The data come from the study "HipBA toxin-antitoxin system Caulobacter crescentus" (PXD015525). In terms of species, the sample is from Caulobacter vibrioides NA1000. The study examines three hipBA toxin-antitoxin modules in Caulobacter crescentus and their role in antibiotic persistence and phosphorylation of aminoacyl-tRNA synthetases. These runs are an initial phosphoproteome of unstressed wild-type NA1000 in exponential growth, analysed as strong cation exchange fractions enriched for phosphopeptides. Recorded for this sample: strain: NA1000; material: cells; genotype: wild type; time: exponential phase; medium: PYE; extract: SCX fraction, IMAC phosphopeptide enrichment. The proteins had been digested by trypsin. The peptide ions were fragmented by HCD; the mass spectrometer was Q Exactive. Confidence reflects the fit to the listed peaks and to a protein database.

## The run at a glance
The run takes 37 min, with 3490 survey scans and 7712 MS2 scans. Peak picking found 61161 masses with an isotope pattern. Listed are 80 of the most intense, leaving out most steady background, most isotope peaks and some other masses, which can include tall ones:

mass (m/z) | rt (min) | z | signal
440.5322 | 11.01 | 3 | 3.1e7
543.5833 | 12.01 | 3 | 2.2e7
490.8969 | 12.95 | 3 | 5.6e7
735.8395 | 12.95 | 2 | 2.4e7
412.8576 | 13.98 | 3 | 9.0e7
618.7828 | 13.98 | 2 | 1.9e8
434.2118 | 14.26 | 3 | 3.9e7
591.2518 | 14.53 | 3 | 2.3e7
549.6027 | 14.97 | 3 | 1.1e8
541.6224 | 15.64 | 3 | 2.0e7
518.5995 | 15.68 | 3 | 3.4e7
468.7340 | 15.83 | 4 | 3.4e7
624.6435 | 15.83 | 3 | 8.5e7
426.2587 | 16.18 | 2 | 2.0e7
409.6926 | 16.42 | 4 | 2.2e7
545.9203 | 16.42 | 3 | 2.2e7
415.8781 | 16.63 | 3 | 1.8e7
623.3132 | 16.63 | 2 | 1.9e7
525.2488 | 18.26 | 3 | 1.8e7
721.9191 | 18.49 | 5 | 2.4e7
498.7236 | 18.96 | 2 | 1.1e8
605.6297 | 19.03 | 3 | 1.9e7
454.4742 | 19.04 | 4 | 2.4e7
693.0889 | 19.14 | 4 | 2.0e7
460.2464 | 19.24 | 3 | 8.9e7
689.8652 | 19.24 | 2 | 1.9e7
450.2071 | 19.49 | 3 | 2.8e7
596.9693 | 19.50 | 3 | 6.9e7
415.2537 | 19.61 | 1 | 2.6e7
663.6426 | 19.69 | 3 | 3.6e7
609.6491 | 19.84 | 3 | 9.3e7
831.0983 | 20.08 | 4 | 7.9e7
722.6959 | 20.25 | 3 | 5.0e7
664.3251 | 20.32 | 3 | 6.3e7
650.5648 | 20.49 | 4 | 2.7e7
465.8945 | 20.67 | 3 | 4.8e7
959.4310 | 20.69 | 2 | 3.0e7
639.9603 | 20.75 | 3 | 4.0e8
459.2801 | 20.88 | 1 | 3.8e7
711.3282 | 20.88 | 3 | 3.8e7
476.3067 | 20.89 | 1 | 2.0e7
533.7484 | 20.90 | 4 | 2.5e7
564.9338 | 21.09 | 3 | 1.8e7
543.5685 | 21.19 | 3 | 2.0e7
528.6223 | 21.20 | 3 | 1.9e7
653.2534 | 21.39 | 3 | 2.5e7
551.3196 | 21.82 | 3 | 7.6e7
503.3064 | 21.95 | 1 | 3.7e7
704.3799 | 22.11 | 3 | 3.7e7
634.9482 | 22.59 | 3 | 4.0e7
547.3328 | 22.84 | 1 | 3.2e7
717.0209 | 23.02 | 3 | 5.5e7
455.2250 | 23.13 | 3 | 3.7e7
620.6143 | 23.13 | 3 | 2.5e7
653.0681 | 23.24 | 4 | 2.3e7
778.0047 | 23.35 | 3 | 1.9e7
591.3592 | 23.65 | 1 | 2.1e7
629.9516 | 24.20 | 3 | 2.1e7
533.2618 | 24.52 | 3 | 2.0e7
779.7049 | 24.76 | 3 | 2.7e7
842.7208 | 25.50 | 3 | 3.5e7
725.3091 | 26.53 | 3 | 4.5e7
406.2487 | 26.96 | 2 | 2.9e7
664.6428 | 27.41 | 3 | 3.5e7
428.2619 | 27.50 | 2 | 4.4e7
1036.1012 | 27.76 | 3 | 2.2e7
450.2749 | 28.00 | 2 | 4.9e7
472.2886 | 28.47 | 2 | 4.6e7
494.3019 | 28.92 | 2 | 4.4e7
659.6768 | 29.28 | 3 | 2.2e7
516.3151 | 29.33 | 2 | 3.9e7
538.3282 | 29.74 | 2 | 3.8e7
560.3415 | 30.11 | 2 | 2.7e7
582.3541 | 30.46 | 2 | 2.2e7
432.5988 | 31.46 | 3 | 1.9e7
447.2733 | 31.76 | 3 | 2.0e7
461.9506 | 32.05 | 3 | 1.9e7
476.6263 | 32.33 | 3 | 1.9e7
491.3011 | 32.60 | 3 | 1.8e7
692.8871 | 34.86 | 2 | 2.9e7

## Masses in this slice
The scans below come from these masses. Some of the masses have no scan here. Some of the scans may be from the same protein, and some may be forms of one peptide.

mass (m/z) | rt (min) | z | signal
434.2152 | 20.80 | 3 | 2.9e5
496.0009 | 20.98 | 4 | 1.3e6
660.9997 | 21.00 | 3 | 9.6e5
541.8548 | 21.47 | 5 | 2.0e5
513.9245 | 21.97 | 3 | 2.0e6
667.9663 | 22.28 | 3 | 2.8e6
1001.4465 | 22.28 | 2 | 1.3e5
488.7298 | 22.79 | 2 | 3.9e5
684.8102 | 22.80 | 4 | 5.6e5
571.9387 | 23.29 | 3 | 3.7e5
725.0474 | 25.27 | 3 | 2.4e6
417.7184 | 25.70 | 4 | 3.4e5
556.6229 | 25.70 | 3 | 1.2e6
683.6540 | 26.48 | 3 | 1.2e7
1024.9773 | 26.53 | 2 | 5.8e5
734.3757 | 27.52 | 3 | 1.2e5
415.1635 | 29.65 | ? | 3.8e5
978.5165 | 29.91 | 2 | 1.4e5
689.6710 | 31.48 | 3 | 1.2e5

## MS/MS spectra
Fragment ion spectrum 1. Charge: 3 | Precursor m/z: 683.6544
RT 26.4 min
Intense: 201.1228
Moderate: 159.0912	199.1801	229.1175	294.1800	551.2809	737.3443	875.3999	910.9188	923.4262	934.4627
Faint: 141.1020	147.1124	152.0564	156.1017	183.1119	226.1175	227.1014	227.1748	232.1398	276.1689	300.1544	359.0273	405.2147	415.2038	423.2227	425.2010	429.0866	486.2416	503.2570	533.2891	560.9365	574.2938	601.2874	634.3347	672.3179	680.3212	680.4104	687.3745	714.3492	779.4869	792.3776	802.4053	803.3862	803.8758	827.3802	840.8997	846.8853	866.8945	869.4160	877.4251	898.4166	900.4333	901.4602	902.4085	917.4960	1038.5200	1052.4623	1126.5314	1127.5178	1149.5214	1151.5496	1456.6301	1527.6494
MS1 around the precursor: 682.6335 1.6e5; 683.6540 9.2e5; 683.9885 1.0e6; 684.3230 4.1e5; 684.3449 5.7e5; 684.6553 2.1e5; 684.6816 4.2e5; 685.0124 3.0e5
Annotation:
y1 +K	147.1124
y2 +F	294.1800
y3 +E	423.2227
y5 +GA	551.2809
y6 +E	680.3212
y7 +G	737.3443
y8 +W	923.4262
y9 +E	1052.4623
y10 +P	1149.5214
y14²⁺	846.8853
y15²⁺ +G	875.3999
y16²⁺ +A	910.9188
b2 +DL	229.1175
b3 +A	300.1544
b7	714.3492
b8 +W	900.4333
b10 +PE	1126.5314
y2-H2O	276.1689
y3-H2O	405.2147
y15-NH3²⁺	866.8945
y16-NH3²⁺	902.4085
a2	201.1228
internal PE	227.1014
internal GSNR	415.2038
W immonium	159.0912
Best hit: DLAGSNRWPEWGEGAEFK
P(correct): 0.99
Source protein: M28-family zinc peptidase (CCNA_03205, A0A0H3CE84)

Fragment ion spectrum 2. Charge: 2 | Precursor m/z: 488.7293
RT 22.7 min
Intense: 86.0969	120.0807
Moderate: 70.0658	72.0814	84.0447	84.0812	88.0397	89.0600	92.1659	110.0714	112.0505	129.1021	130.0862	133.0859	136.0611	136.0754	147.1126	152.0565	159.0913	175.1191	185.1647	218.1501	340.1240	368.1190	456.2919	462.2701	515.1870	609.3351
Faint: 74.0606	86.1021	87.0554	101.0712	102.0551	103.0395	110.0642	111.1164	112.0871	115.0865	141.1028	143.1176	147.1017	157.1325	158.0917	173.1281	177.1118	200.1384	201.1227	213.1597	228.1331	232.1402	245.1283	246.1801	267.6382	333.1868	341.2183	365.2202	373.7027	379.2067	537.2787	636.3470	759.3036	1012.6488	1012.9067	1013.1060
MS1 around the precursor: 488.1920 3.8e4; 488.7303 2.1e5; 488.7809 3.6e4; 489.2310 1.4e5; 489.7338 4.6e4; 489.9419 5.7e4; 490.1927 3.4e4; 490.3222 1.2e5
Annotation:
y1 +K	147.1126
y2 +A	218.1501
y3 +F	365.2202
y4 +P	462.2701
y5 +F	609.3351
y6²⁺ +H	373.7027
b3 +(+27.99)-SDH	368.1190
b4 +F	515.1870
b6 +PF	759.3036
y1-H2O	129.1021
y1-NH3	130.0862
y2-H2O	200.1384
y2-NH3	201.1227
a1	88.0397
a3	340.1240
internal FP	245.1283
P immonium	70.0658
K-NH3 immonium	84.0812
H immonium	110.0714
F immonium	120.0807
Best hit: (+27.99)-SDHFPFAK
P(correct): 0.85
Close rivals: something unlisted 0.15
Source protein: M28-family zinc peptidase (CCNA_03205, A0A0H3CE84)

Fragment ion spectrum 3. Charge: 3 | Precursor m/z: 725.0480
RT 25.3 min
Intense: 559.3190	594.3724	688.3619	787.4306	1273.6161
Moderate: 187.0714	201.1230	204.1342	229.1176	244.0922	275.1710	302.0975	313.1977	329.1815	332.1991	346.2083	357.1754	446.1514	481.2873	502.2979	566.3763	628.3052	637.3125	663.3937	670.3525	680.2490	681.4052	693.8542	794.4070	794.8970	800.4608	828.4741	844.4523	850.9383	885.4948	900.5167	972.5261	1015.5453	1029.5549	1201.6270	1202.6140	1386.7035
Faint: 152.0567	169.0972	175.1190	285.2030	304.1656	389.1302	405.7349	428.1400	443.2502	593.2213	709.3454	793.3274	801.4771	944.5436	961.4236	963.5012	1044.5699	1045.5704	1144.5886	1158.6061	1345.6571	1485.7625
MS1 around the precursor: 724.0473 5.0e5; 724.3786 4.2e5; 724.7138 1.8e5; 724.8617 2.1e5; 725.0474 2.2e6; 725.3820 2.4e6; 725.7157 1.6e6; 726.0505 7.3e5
Annotation:
y2 +GK	204.1342
y3 +A	275.1710
y4 +A	346.2083
y6 +GV	502.2979
y7 +G	559.3190
y8 +E	688.3619
y9 +V	787.4306
y10 +L	900.5167
y11 +D	1015.5453
y12 +E	1144.5886
y15 +GSG	1345.6571
b3 +RGV	313.1977
b5 +PA	481.2873
b6 +I	594.3724
b7 +S	681.4052
b8 +F	828.4741
b9 +G	885.4948
b9²⁺	443.2502
b10 +S	972.5261
b11 +G	1029.5549
b13 +ED	1273.6161
b13²⁺	637.3125
b14 +L	1386.7035
b14²⁺	693.8542
b15 +V	1485.7625
y4-NH3	329.1815
y8-H2O	670.3525
b7-H2O	663.3937
b7-H2O²⁺	332.1991
b8-H2O²⁺	405.7349
b13-H2O²⁺	628.3052
a3	285.2030
a6	566.3763
internal PA	169.0972
internal GE	187.0714
internal IS	201.1230
internal DL	229.1176
internal EGG	244.0922
internal GED	302.0975
internal SGED	389.1302
Best hit: RGVPAISFGSGEDLVEGGVAAGK
P(correct): 0.99
Source protein: M28-family zinc peptidase (CCNA_03205, A0A0H3CE84)

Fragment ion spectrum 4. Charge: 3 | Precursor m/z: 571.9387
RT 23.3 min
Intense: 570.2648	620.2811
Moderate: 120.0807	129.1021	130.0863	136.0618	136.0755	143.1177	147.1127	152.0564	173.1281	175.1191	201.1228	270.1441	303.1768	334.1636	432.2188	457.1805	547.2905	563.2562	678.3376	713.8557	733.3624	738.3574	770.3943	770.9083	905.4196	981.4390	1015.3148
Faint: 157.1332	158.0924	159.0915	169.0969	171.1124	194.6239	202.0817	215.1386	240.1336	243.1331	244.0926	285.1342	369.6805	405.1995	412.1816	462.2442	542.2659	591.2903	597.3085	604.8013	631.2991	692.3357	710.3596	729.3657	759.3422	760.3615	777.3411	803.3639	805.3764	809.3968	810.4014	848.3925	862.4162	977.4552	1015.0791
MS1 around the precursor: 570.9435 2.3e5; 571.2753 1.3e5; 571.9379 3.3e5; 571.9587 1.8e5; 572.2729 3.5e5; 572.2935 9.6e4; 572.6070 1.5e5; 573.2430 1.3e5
Annotation:
y1 +R	175.1191
y3 +AG	303.1768
y4 +E	432.2188
y5 +M	563.2562
y6 +G	620.2811
y7 +I	733.3624
y8 +D	848.3925
y9 +G	905.4196
b2 +HF	285.1342
b4 +GD	457.1805
b5 +L	570.2648
b6²⁺ +P	334.1636
b7 +A	738.3574
b7²⁺	369.6805
b8 +A	809.3968
b8²⁺	405.1995
b10 +GD	981.4390
y1-NH3	158.0924
a7	710.3596
internal IG-CO	143.1177
internal PA	169.0969
internal IG	171.1124
internal PAA	240.1336
internal AGD	244.0926
internal PAAGD	412.1816
F immonium	120.0807
b8 M+1	810.4014
Best hit: HFGDLPAAGDIGMEAGR
P(correct): 0.99
Source protein: Zn-dependent protease family protein (CCNA_00311, A0A0H3C495)

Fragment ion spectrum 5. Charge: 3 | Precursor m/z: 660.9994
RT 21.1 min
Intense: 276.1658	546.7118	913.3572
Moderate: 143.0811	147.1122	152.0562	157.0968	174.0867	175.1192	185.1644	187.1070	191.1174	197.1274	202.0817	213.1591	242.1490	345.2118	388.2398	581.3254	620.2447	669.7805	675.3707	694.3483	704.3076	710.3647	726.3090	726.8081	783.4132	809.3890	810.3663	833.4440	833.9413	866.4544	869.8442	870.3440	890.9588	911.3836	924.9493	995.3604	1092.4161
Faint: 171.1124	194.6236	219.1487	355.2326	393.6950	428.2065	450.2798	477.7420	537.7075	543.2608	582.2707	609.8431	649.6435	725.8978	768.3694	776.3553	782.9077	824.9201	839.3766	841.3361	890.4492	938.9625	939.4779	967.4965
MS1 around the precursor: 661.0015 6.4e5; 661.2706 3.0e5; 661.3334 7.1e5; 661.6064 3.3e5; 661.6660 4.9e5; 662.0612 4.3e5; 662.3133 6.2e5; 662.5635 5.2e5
Annotation:
y1 +K	147.1122
y3 +PT	345.2118
y10²⁺	609.8431
y11²⁺ +M	675.3707
y13²⁺ +NT	782.9077
y15²⁺ +NT	890.4492
b2 +NS	202.0817
y14-NH3²⁺	824.9201
b14-NH3²⁺	810.3663
a2	174.0867
y13²⁺ M+1	783.4132
y15²⁺ M+1	890.9588
Best hit: NSNTNTMFDIVRKDPTK
P(correct): 0.90
Source protein: M28-family zinc peptidase (CCNA_03205, A0A0H3CE84)

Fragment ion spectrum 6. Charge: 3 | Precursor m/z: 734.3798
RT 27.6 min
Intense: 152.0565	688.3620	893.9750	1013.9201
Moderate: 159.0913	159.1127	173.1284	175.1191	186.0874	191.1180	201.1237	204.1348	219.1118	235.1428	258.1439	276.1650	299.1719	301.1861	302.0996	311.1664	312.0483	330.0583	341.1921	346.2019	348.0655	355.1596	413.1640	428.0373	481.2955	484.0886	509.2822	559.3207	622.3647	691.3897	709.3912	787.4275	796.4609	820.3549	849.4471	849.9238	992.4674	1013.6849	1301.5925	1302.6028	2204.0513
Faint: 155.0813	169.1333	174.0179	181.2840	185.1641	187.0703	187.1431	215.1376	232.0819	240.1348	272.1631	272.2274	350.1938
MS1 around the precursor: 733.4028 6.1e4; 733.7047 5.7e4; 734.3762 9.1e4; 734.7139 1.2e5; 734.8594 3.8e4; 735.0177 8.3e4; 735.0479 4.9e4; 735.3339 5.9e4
Annotation:
y2 +GK	204.1348
y4 +AA	346.2019
y7 +GGV	559.3207
y8 +E	688.3620
y9 +V	787.4275
b3 +(+27.99)-RGV	341.1921
b5 +PA	509.2822
b6 +I	622.3647
b7 +S	709.3912
b13	1301.5925
y3-NH3	258.1439
b7-H2O	691.3897
internal GVAA	299.1719
internal GED	302.0996
b13 M+1	1302.6028
Best hit: (+27.99)-RGVPAISFGSGEDLVEGGVAAGK
P(correct): 0.35
Close rivals: something unlisted 0.65
Source protein: M28-family zinc peptidase (CCNA_03205, A0A0H3CE84), if the peptide is right

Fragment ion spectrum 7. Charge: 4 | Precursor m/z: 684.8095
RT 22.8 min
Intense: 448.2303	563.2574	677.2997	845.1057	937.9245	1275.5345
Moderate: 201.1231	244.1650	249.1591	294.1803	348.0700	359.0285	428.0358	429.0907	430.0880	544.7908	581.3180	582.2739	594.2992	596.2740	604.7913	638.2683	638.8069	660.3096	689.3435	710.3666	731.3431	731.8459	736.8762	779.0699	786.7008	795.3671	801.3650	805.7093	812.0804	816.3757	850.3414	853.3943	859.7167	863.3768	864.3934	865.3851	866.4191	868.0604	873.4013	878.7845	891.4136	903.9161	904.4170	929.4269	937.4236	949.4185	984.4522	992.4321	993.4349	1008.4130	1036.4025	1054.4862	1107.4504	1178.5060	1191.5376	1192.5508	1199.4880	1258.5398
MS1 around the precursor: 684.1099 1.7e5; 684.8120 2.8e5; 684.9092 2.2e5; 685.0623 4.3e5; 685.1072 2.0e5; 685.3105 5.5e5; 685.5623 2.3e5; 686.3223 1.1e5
Annotation:
y3 +SWR	448.2303
y4 +D	563.2574
y5 +N	677.2997
y6 +W	863.3768
y7 +E	992.4321
y8 +D	1107.4504
y10 +PA	1275.5345
y10²⁺	638.2683
y21³⁺	865.3851
b13²⁺	731.3431
b16³⁺ +PAD	582.2739
b17²⁺ +E	937.4236
b16-NH3²⁺	864.3934
b13²⁺ M+1	731.8459
b17²⁺ M+1	937.9245
y7 M+1	993.4349
Best hit: AASDAYRINAYHQPADEWNDSWR
P(correct): 0.90
Source protein: M28-family zinc peptidase (CCNA_03205, A0A0H3CE84)

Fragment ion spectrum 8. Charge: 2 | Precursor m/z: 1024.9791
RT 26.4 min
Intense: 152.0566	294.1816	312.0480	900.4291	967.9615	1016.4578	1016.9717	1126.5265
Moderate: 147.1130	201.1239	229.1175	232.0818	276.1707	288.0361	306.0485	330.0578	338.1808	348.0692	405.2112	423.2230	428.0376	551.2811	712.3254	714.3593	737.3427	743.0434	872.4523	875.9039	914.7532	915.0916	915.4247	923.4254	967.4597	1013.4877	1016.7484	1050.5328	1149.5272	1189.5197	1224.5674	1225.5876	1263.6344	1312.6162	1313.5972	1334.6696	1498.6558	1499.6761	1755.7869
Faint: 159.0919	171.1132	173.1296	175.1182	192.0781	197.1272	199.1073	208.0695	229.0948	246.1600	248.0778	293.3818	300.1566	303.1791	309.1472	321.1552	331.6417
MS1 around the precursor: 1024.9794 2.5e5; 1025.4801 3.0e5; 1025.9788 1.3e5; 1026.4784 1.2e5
The same neutral mass as scan 1, in a different charge state and at about the same time. Recurring here: that scan's b10, y1, y2, y3, y5, y7, y8 and y10.
Annotation:
y1 +K	147.1130
y2 +F	294.1816
y3 +E	423.2230
y5 +GA	551.2811
y7 +GE	737.3427
y8 +W	923.4254
y10 +PE	1149.5272
y17²⁺	967.4597
b2 +DL	229.1175
b3 +A	300.1566
b7	714.3593
b8 +W	900.4291
b10 +PE	1126.5265
b11 +W	1312.6162
b13 +GE	1498.6558
b16 +GAE	1755.7869
y2-H2O	276.1707
y3-H2O	405.2112
a2	201.1239
precursor-NH3²⁺	1016.4578
W immonium	159.0919
y17²⁺ M+1	967.9615
Best hit: DLAGSNRWPEWGEGAEFK
P(correct): 0.99
Source protein: M28-family zinc peptidase (CCNA_03205, A0A0H3CE84)

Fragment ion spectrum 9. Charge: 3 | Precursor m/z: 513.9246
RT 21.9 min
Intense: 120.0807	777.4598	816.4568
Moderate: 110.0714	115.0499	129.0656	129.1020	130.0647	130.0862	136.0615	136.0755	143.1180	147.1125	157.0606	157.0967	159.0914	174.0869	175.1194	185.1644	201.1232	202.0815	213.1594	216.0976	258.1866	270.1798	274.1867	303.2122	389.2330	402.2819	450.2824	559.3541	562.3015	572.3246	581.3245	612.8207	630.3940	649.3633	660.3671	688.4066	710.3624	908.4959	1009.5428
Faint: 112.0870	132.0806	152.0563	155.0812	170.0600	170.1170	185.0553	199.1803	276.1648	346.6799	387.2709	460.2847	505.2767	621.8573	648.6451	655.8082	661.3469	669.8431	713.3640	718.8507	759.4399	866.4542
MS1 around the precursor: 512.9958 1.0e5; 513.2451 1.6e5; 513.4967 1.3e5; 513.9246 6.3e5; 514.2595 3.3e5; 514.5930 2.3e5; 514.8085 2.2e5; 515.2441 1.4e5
Relative to scan 5, the neutral mass is about 441.22 Da lighter. The peaks in common include that scan's b2 and y1. Moved by the same mass, divided by the ion's charge: scan 5's y10²⁺ to 389.2330 (y6²⁺ here), y13²⁺ to 562.3015 (y9²⁺ here), y15²⁺ to 669.8431 (y11²⁺ here).
Annotation:
y1 +K	147.1125
y2 +R	303.2122
y3 +V	402.2819
y4²⁺ +I	258.1866
y5 +D	630.3940
y6 +F	777.4598
y6²⁺	389.2330
y7 +M	908.4959
y8 +T	1009.5428
y8²⁺	505.2767
y9²⁺ +N	562.3015
y10²⁺ +T	612.8207
y11²⁺ +N	669.8431
y12²⁺ +S	713.3640
b2 +NS	202.0815
y1-H2O	129.1020
y1-NH3	130.0862
y6-H2O	759.4399
b2-NH3	185.0553
a2	174.0869
internal IV-CO	185.1644
internal IV	213.1594
internal NT	216.0976
R-NH3 immonium	112.0870
F immonium	120.0807
Best hit: NSNTNTMFDIVRK
P(correct): 0.99
Source protein: M28-family zinc peptidase (CCNA_03205, A0A0H3CE84)

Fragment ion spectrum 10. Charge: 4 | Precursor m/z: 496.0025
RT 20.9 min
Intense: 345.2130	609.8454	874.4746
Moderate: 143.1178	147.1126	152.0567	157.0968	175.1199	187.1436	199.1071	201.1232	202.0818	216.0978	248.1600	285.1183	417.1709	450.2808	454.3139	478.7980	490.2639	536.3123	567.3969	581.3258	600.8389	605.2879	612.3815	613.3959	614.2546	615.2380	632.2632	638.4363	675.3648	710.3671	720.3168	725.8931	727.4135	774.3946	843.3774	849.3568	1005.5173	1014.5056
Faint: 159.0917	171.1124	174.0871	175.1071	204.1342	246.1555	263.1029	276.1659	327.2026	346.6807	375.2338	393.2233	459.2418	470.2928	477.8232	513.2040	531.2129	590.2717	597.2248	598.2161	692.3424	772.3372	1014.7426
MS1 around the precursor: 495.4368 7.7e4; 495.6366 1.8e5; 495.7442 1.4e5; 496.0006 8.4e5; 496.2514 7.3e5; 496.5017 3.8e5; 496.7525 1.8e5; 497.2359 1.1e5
The same neutral mass as scan 5, in a different charge state and at about the same time. Shared peaks include that scan's b2, y1, y3, y10²⁺ and y11²⁺.
Annotation:
y1 +K	147.1126
y2 +T	248.1600
y3 +P	345.2130
y8²⁺	478.7980
y9²⁺ +D	536.3123
y10²⁺ +F	609.8454
y11²⁺ +M	675.3648
y12²⁺ +T	725.8931
b2 +NS	202.0818
b4 +NT	417.1709
b5 +N	531.2129
b6 +T	632.2632
y3-H2O	327.2026
y6-NH3	727.4135
y10-H2O²⁺	600.8389
y13-NH3²⁺	774.3946
b5-H2O	513.2040
b6-H2O	614.2546
b6-NH3	615.2380
a2	174.0871
internal PT-CO	171.1124
internal PT	199.1071
internal NT	216.0978
internal FD	263.1029
Best hit: NSNTNTMFDIVRKDPTK
P(correct): 0.99
Source protein: M28-family zinc peptidase (CCNA_03205, A0A0H3CE84)

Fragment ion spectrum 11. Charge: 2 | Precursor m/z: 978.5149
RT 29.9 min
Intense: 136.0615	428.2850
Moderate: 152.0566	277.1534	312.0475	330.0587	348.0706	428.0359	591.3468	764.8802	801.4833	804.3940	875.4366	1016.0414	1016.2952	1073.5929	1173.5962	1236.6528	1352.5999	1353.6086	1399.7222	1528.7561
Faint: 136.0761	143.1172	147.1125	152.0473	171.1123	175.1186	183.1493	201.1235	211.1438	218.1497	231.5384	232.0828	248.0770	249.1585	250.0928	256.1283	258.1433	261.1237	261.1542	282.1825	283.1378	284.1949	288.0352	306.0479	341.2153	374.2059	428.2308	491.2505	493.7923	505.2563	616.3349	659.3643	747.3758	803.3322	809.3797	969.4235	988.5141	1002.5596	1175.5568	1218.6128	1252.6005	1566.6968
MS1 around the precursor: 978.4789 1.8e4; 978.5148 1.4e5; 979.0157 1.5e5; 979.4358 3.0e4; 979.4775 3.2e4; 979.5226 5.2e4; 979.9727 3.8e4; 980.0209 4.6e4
Annotation:
y1 +K	147.1125
y2 +A	218.1497
y4 +PL	428.2850
y5 +Y	591.3468
y7 +PL	801.4833
y9 +SN	1002.5596
y10 +A	1073.5929
y11 +Y	1236.6528
y12 +Y	1399.7222
y13²⁺ +E	764.8802
b2 +GL	171.1123
b3 +L	284.1949
b4 +G	341.2153
y2-NH3	201.1235
a2	143.1172
internal LGS	258.1433
internal PLA	282.1825
internal PLY	374.2059
Y immonium	136.0761
Best hit: GLLGSEYYASNPLYPLAK
P(correct): 0.90
Source protein: M28-family zinc peptidase (CCNA_03205, A0A0H3CE84)

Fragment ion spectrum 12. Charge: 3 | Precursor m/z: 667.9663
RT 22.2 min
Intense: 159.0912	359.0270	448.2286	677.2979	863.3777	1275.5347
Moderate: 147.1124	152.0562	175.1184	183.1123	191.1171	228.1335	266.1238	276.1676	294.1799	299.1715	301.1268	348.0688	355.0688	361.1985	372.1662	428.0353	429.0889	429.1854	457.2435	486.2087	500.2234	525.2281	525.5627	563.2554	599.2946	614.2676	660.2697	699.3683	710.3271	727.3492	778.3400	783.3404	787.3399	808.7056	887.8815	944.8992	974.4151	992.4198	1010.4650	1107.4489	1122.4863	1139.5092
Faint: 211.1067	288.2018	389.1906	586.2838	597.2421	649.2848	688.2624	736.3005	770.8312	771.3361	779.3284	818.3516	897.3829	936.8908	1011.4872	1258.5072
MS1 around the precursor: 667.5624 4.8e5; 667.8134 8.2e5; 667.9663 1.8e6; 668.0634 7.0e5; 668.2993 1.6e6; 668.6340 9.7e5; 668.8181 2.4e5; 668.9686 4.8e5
Compared with scan 7, the neutral mass is about 734.33 Da lighter. Recurring here: that scan's y3, y4, y5, y6, y7, y8 and y10.
Annotation:
y1 +R	175.1184
y2 +W	361.1985
y3 +S	448.2286
y4 +D	563.2554
y5 +N	677.2979
y6 +W	863.3777
y7 +E	992.4198
y8 +D	1107.4489
y10 +PA	1275.5347
y12²⁺ +HQ	770.8312
y14²⁺ +AY	887.8815
y15²⁺ +N	944.8992
b2 +IN	228.1335
b3 +A	299.1715
b5 +YH	599.2946
b6 +Q	727.3492
b9 +PAD	1010.4650
b10 +E	1139.5092
y5-NH3	660.2697
y7-H2O	974.4151
y10-NH3	1258.5072
b2-NH3	211.1067
b6-NH3	710.3271
b10-NH3	1122.4863
internal HQ	266.1238
internal YH	301.1268
internal AYH	372.1662
internal YHQ	429.1854
internal NAYH	486.2087
internal AYHQ	500.2234
W immonium	159.0912
y12²⁺ M+1	771.3361
Best hit: INAYHQPADEWNDSWR
P(correct): 0.99
Source protein: M28-family zinc peptidase (CCNA_03205, A0A0H3CE84)

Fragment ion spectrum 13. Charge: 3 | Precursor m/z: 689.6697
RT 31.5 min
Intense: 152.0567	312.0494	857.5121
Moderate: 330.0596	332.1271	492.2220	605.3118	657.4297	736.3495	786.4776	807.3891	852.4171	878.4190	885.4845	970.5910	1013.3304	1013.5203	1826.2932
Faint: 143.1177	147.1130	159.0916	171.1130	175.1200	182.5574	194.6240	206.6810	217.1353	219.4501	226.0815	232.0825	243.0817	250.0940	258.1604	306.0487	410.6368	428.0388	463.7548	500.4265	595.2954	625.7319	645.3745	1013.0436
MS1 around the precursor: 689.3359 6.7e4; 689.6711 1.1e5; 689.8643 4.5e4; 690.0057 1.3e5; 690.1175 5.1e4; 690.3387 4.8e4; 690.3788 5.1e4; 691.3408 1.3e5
Annotation:
y1 +R	175.1200
y4 +EMG	492.2220
y5 +L	605.3118
y6 +M	736.3495
y7 +A	807.3891
y8 +A	878.4190
Best hit: IYNGAVDNATGIAAMLEMGR
P(correct): 0.90
Source protein: M28-family zinc peptidase (CCNA_03205, A0A0H3CE84)

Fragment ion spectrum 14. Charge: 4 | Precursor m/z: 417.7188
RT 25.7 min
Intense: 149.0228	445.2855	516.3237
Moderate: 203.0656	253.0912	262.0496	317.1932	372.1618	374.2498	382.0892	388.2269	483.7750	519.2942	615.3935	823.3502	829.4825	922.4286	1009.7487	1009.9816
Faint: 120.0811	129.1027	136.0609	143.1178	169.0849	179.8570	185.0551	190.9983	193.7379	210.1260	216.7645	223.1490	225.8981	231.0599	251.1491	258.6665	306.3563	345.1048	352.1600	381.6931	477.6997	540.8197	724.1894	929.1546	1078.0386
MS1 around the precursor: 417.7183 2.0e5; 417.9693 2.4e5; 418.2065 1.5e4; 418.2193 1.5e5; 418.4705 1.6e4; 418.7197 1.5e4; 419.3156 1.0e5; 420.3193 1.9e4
Annotation:
y3 +ARK	374.2498
y4 +A	445.2855
y4²⁺	223.1490
y5 +A	516.3237
y5²⁺	258.6665
y6 +V	615.3935
y8 +DV	829.4825
y9²⁺ +H	483.7750
b8²⁺	477.6997
y1-H2O	129.1027
internal DD-CO	203.0656
internal DD	231.0599
internal LH	251.1491
internal HD	253.0912
internal DDN	345.1048
internal HDV	352.1600
Best hit: MDDNLLHDVVAAARK
P(correct): 0.99
Source protein: Zn-dependent protease family protein (CCNA_00311, A0A0H3C495)

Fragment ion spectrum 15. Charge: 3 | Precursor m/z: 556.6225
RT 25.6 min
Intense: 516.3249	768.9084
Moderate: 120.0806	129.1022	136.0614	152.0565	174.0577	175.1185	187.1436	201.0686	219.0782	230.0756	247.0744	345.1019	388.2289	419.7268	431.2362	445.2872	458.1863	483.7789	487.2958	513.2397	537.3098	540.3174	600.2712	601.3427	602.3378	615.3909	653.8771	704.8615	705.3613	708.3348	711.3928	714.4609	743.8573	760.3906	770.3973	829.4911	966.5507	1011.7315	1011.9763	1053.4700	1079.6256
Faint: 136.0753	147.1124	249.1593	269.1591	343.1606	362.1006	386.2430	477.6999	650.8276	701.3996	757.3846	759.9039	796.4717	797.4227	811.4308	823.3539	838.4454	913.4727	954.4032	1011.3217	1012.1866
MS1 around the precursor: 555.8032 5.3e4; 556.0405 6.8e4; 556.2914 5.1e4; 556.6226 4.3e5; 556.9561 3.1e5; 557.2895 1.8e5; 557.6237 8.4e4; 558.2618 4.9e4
The same neutral mass as scan 14, at another charge and at about the same time. The peaks in common include scan 14's b8²⁺, y4, y5, y6, y8 and y9²⁺.
Annotation:
y1 +K	147.1124
y4 +AAR	445.2872
y5 +A	516.3249
y6 +V	615.3909
y7 +V	714.4609
y8 +D	829.4911
y9 +H	966.5507
y9²⁺	483.7789
y10 +L	1079.6256
y10²⁺	540.3174
y12²⁺ +NL	653.8771
y13²⁺ +D	711.3928
y14²⁺ +D	768.9084
b2 +MD	247.0744
b3 +D	362.1006
b8	954.4032
b8²⁺	477.6999
b9 +V	1053.4700
y1-H2O	129.1022
y14-H2O²⁺	759.9039
y14-NH3²⁺	760.3906
a2	219.0782
internal DN	230.0756
internal DNL	343.1606
internal DDN	345.1019
internal DDNL	458.1863
Best hit: MDDNLLHDVVAAARK
P(correct): 0.99
Source protein: Zn-dependent protease family protein (CCNA_00311, A0A0H3C495)

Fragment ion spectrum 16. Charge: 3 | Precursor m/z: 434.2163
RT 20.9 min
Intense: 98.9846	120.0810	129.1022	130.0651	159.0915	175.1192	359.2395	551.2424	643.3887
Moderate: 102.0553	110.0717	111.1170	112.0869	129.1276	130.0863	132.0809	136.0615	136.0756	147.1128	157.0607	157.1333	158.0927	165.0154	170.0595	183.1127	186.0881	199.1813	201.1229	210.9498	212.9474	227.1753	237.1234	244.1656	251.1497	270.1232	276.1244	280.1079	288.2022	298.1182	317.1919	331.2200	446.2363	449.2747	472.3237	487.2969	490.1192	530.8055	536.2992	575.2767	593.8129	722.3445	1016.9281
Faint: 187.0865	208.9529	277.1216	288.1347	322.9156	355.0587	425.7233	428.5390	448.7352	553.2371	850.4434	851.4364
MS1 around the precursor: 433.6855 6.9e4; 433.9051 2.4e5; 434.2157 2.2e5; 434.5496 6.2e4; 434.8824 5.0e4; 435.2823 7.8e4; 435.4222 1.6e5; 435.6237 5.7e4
Annotation:
y1 +R	175.1192
y3 +AA	317.1919
y4 +E	446.2363
y5 +E	575.2767
y6 +F	722.3445
y7 +K	850.4434
y7²⁺	425.7233
b2 +WT	288.1347
y1-NH3	158.0927
b2-H2O	270.1232
precursor-NH3³⁺	428.5390
E immonium	102.0553
R-NH3 immonium	112.0869
F immonium	120.0810
Y immonium	136.0756
W immonium	159.0915
Best hit: WTYKFEEAAR
P(correct): 0.99
Source protein: M28-family zinc peptidase (CCNA_03205, A0A0H3CE84)

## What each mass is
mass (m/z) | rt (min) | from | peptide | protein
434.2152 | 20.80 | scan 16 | WTYKFEEAAR | M28-family zinc peptidase (A0A0H3CE84)
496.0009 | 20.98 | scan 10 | NSNTNTMFDIVRKDPTK | M28-family zinc peptidase (A0A0H3CE84)
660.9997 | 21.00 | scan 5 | NSNTNTMFDIVRKDPTK | M28-family zinc peptidase (A0A0H3CE84)
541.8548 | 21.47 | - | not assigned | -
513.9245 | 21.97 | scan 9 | NSNTNTMFDIVRK | M28-family zinc peptidase (A0A0H3CE84)
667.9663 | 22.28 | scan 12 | INAYHQPADEWNDSWR | M28-family zinc peptidase (A0A0H3CE84)
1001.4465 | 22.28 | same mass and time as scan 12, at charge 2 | INAYHQPADEWNDSWR | M28-family zinc peptidase (A0A0H3CE84)
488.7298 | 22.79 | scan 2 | (+27.99)-SDHFPFAK | M28-family zinc peptidase (A0A0H3CE84)
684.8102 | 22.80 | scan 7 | AASDAYRINAYHQPADEWNDSWR | M28-family zinc peptidase (A0A0H3CE84)
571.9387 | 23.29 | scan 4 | HFGDLPAAGDIGMEAGR | Zn-dependent protease family protein (A0A0H3C495)
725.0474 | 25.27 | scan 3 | RGVPAISFGSGEDLVEGGVAAGK | M28-family zinc peptidase (A0A0H3CE84)
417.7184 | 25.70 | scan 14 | MDDNLLHDVVAAARK | Zn-dependent protease family protein (A0A0H3C495)
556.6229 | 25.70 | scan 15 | MDDNLLHDVVAAARK | Zn-dependent protease family protein (A0A0H3C495)
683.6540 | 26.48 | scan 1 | DLAGSNRWPEWGEGAEFK | M28-family zinc peptidase (A0A0H3CE84)
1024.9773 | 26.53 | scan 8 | DLAGSNRWPEWGEGAEFK | M28-family zinc peptidase (A0A0H3CE84)
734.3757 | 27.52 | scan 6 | (+27.99)-RGVPAISFGSGEDLVEGGVAAGK (only a guess) | M28-family zinc peptidase (A0A0H3CE84), if the peptide is right
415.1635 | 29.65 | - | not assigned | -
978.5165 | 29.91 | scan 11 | GLLGSEYYASNPLYPLAK | M28-family zinc peptidase (A0A0H3CE84)
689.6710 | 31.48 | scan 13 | IYNGAVDNATGIAAMLEMGR | M28-family zinc peptidase (A0A0H3CE84)

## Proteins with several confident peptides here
- Scans 1, 2, 3, 5, 7, 8, 9, 10, 11, 12, 13 and 16: 10 peptides of M28-family zinc peptidase (CCNA_03205, A0A0H3CE84). These scans cover residues 188-197, 221-237, 335-354, 377-394, 452-505 and 522-539 of its 550 residues. Scan 6 may belong here too.
- Scans 4, 14 and 15: 2 peptides of Zn-dependent protease family protein (CCNA_00311, A0A0H3C495). These scans cover residues 1-15 and 197-213 of its 443 residues.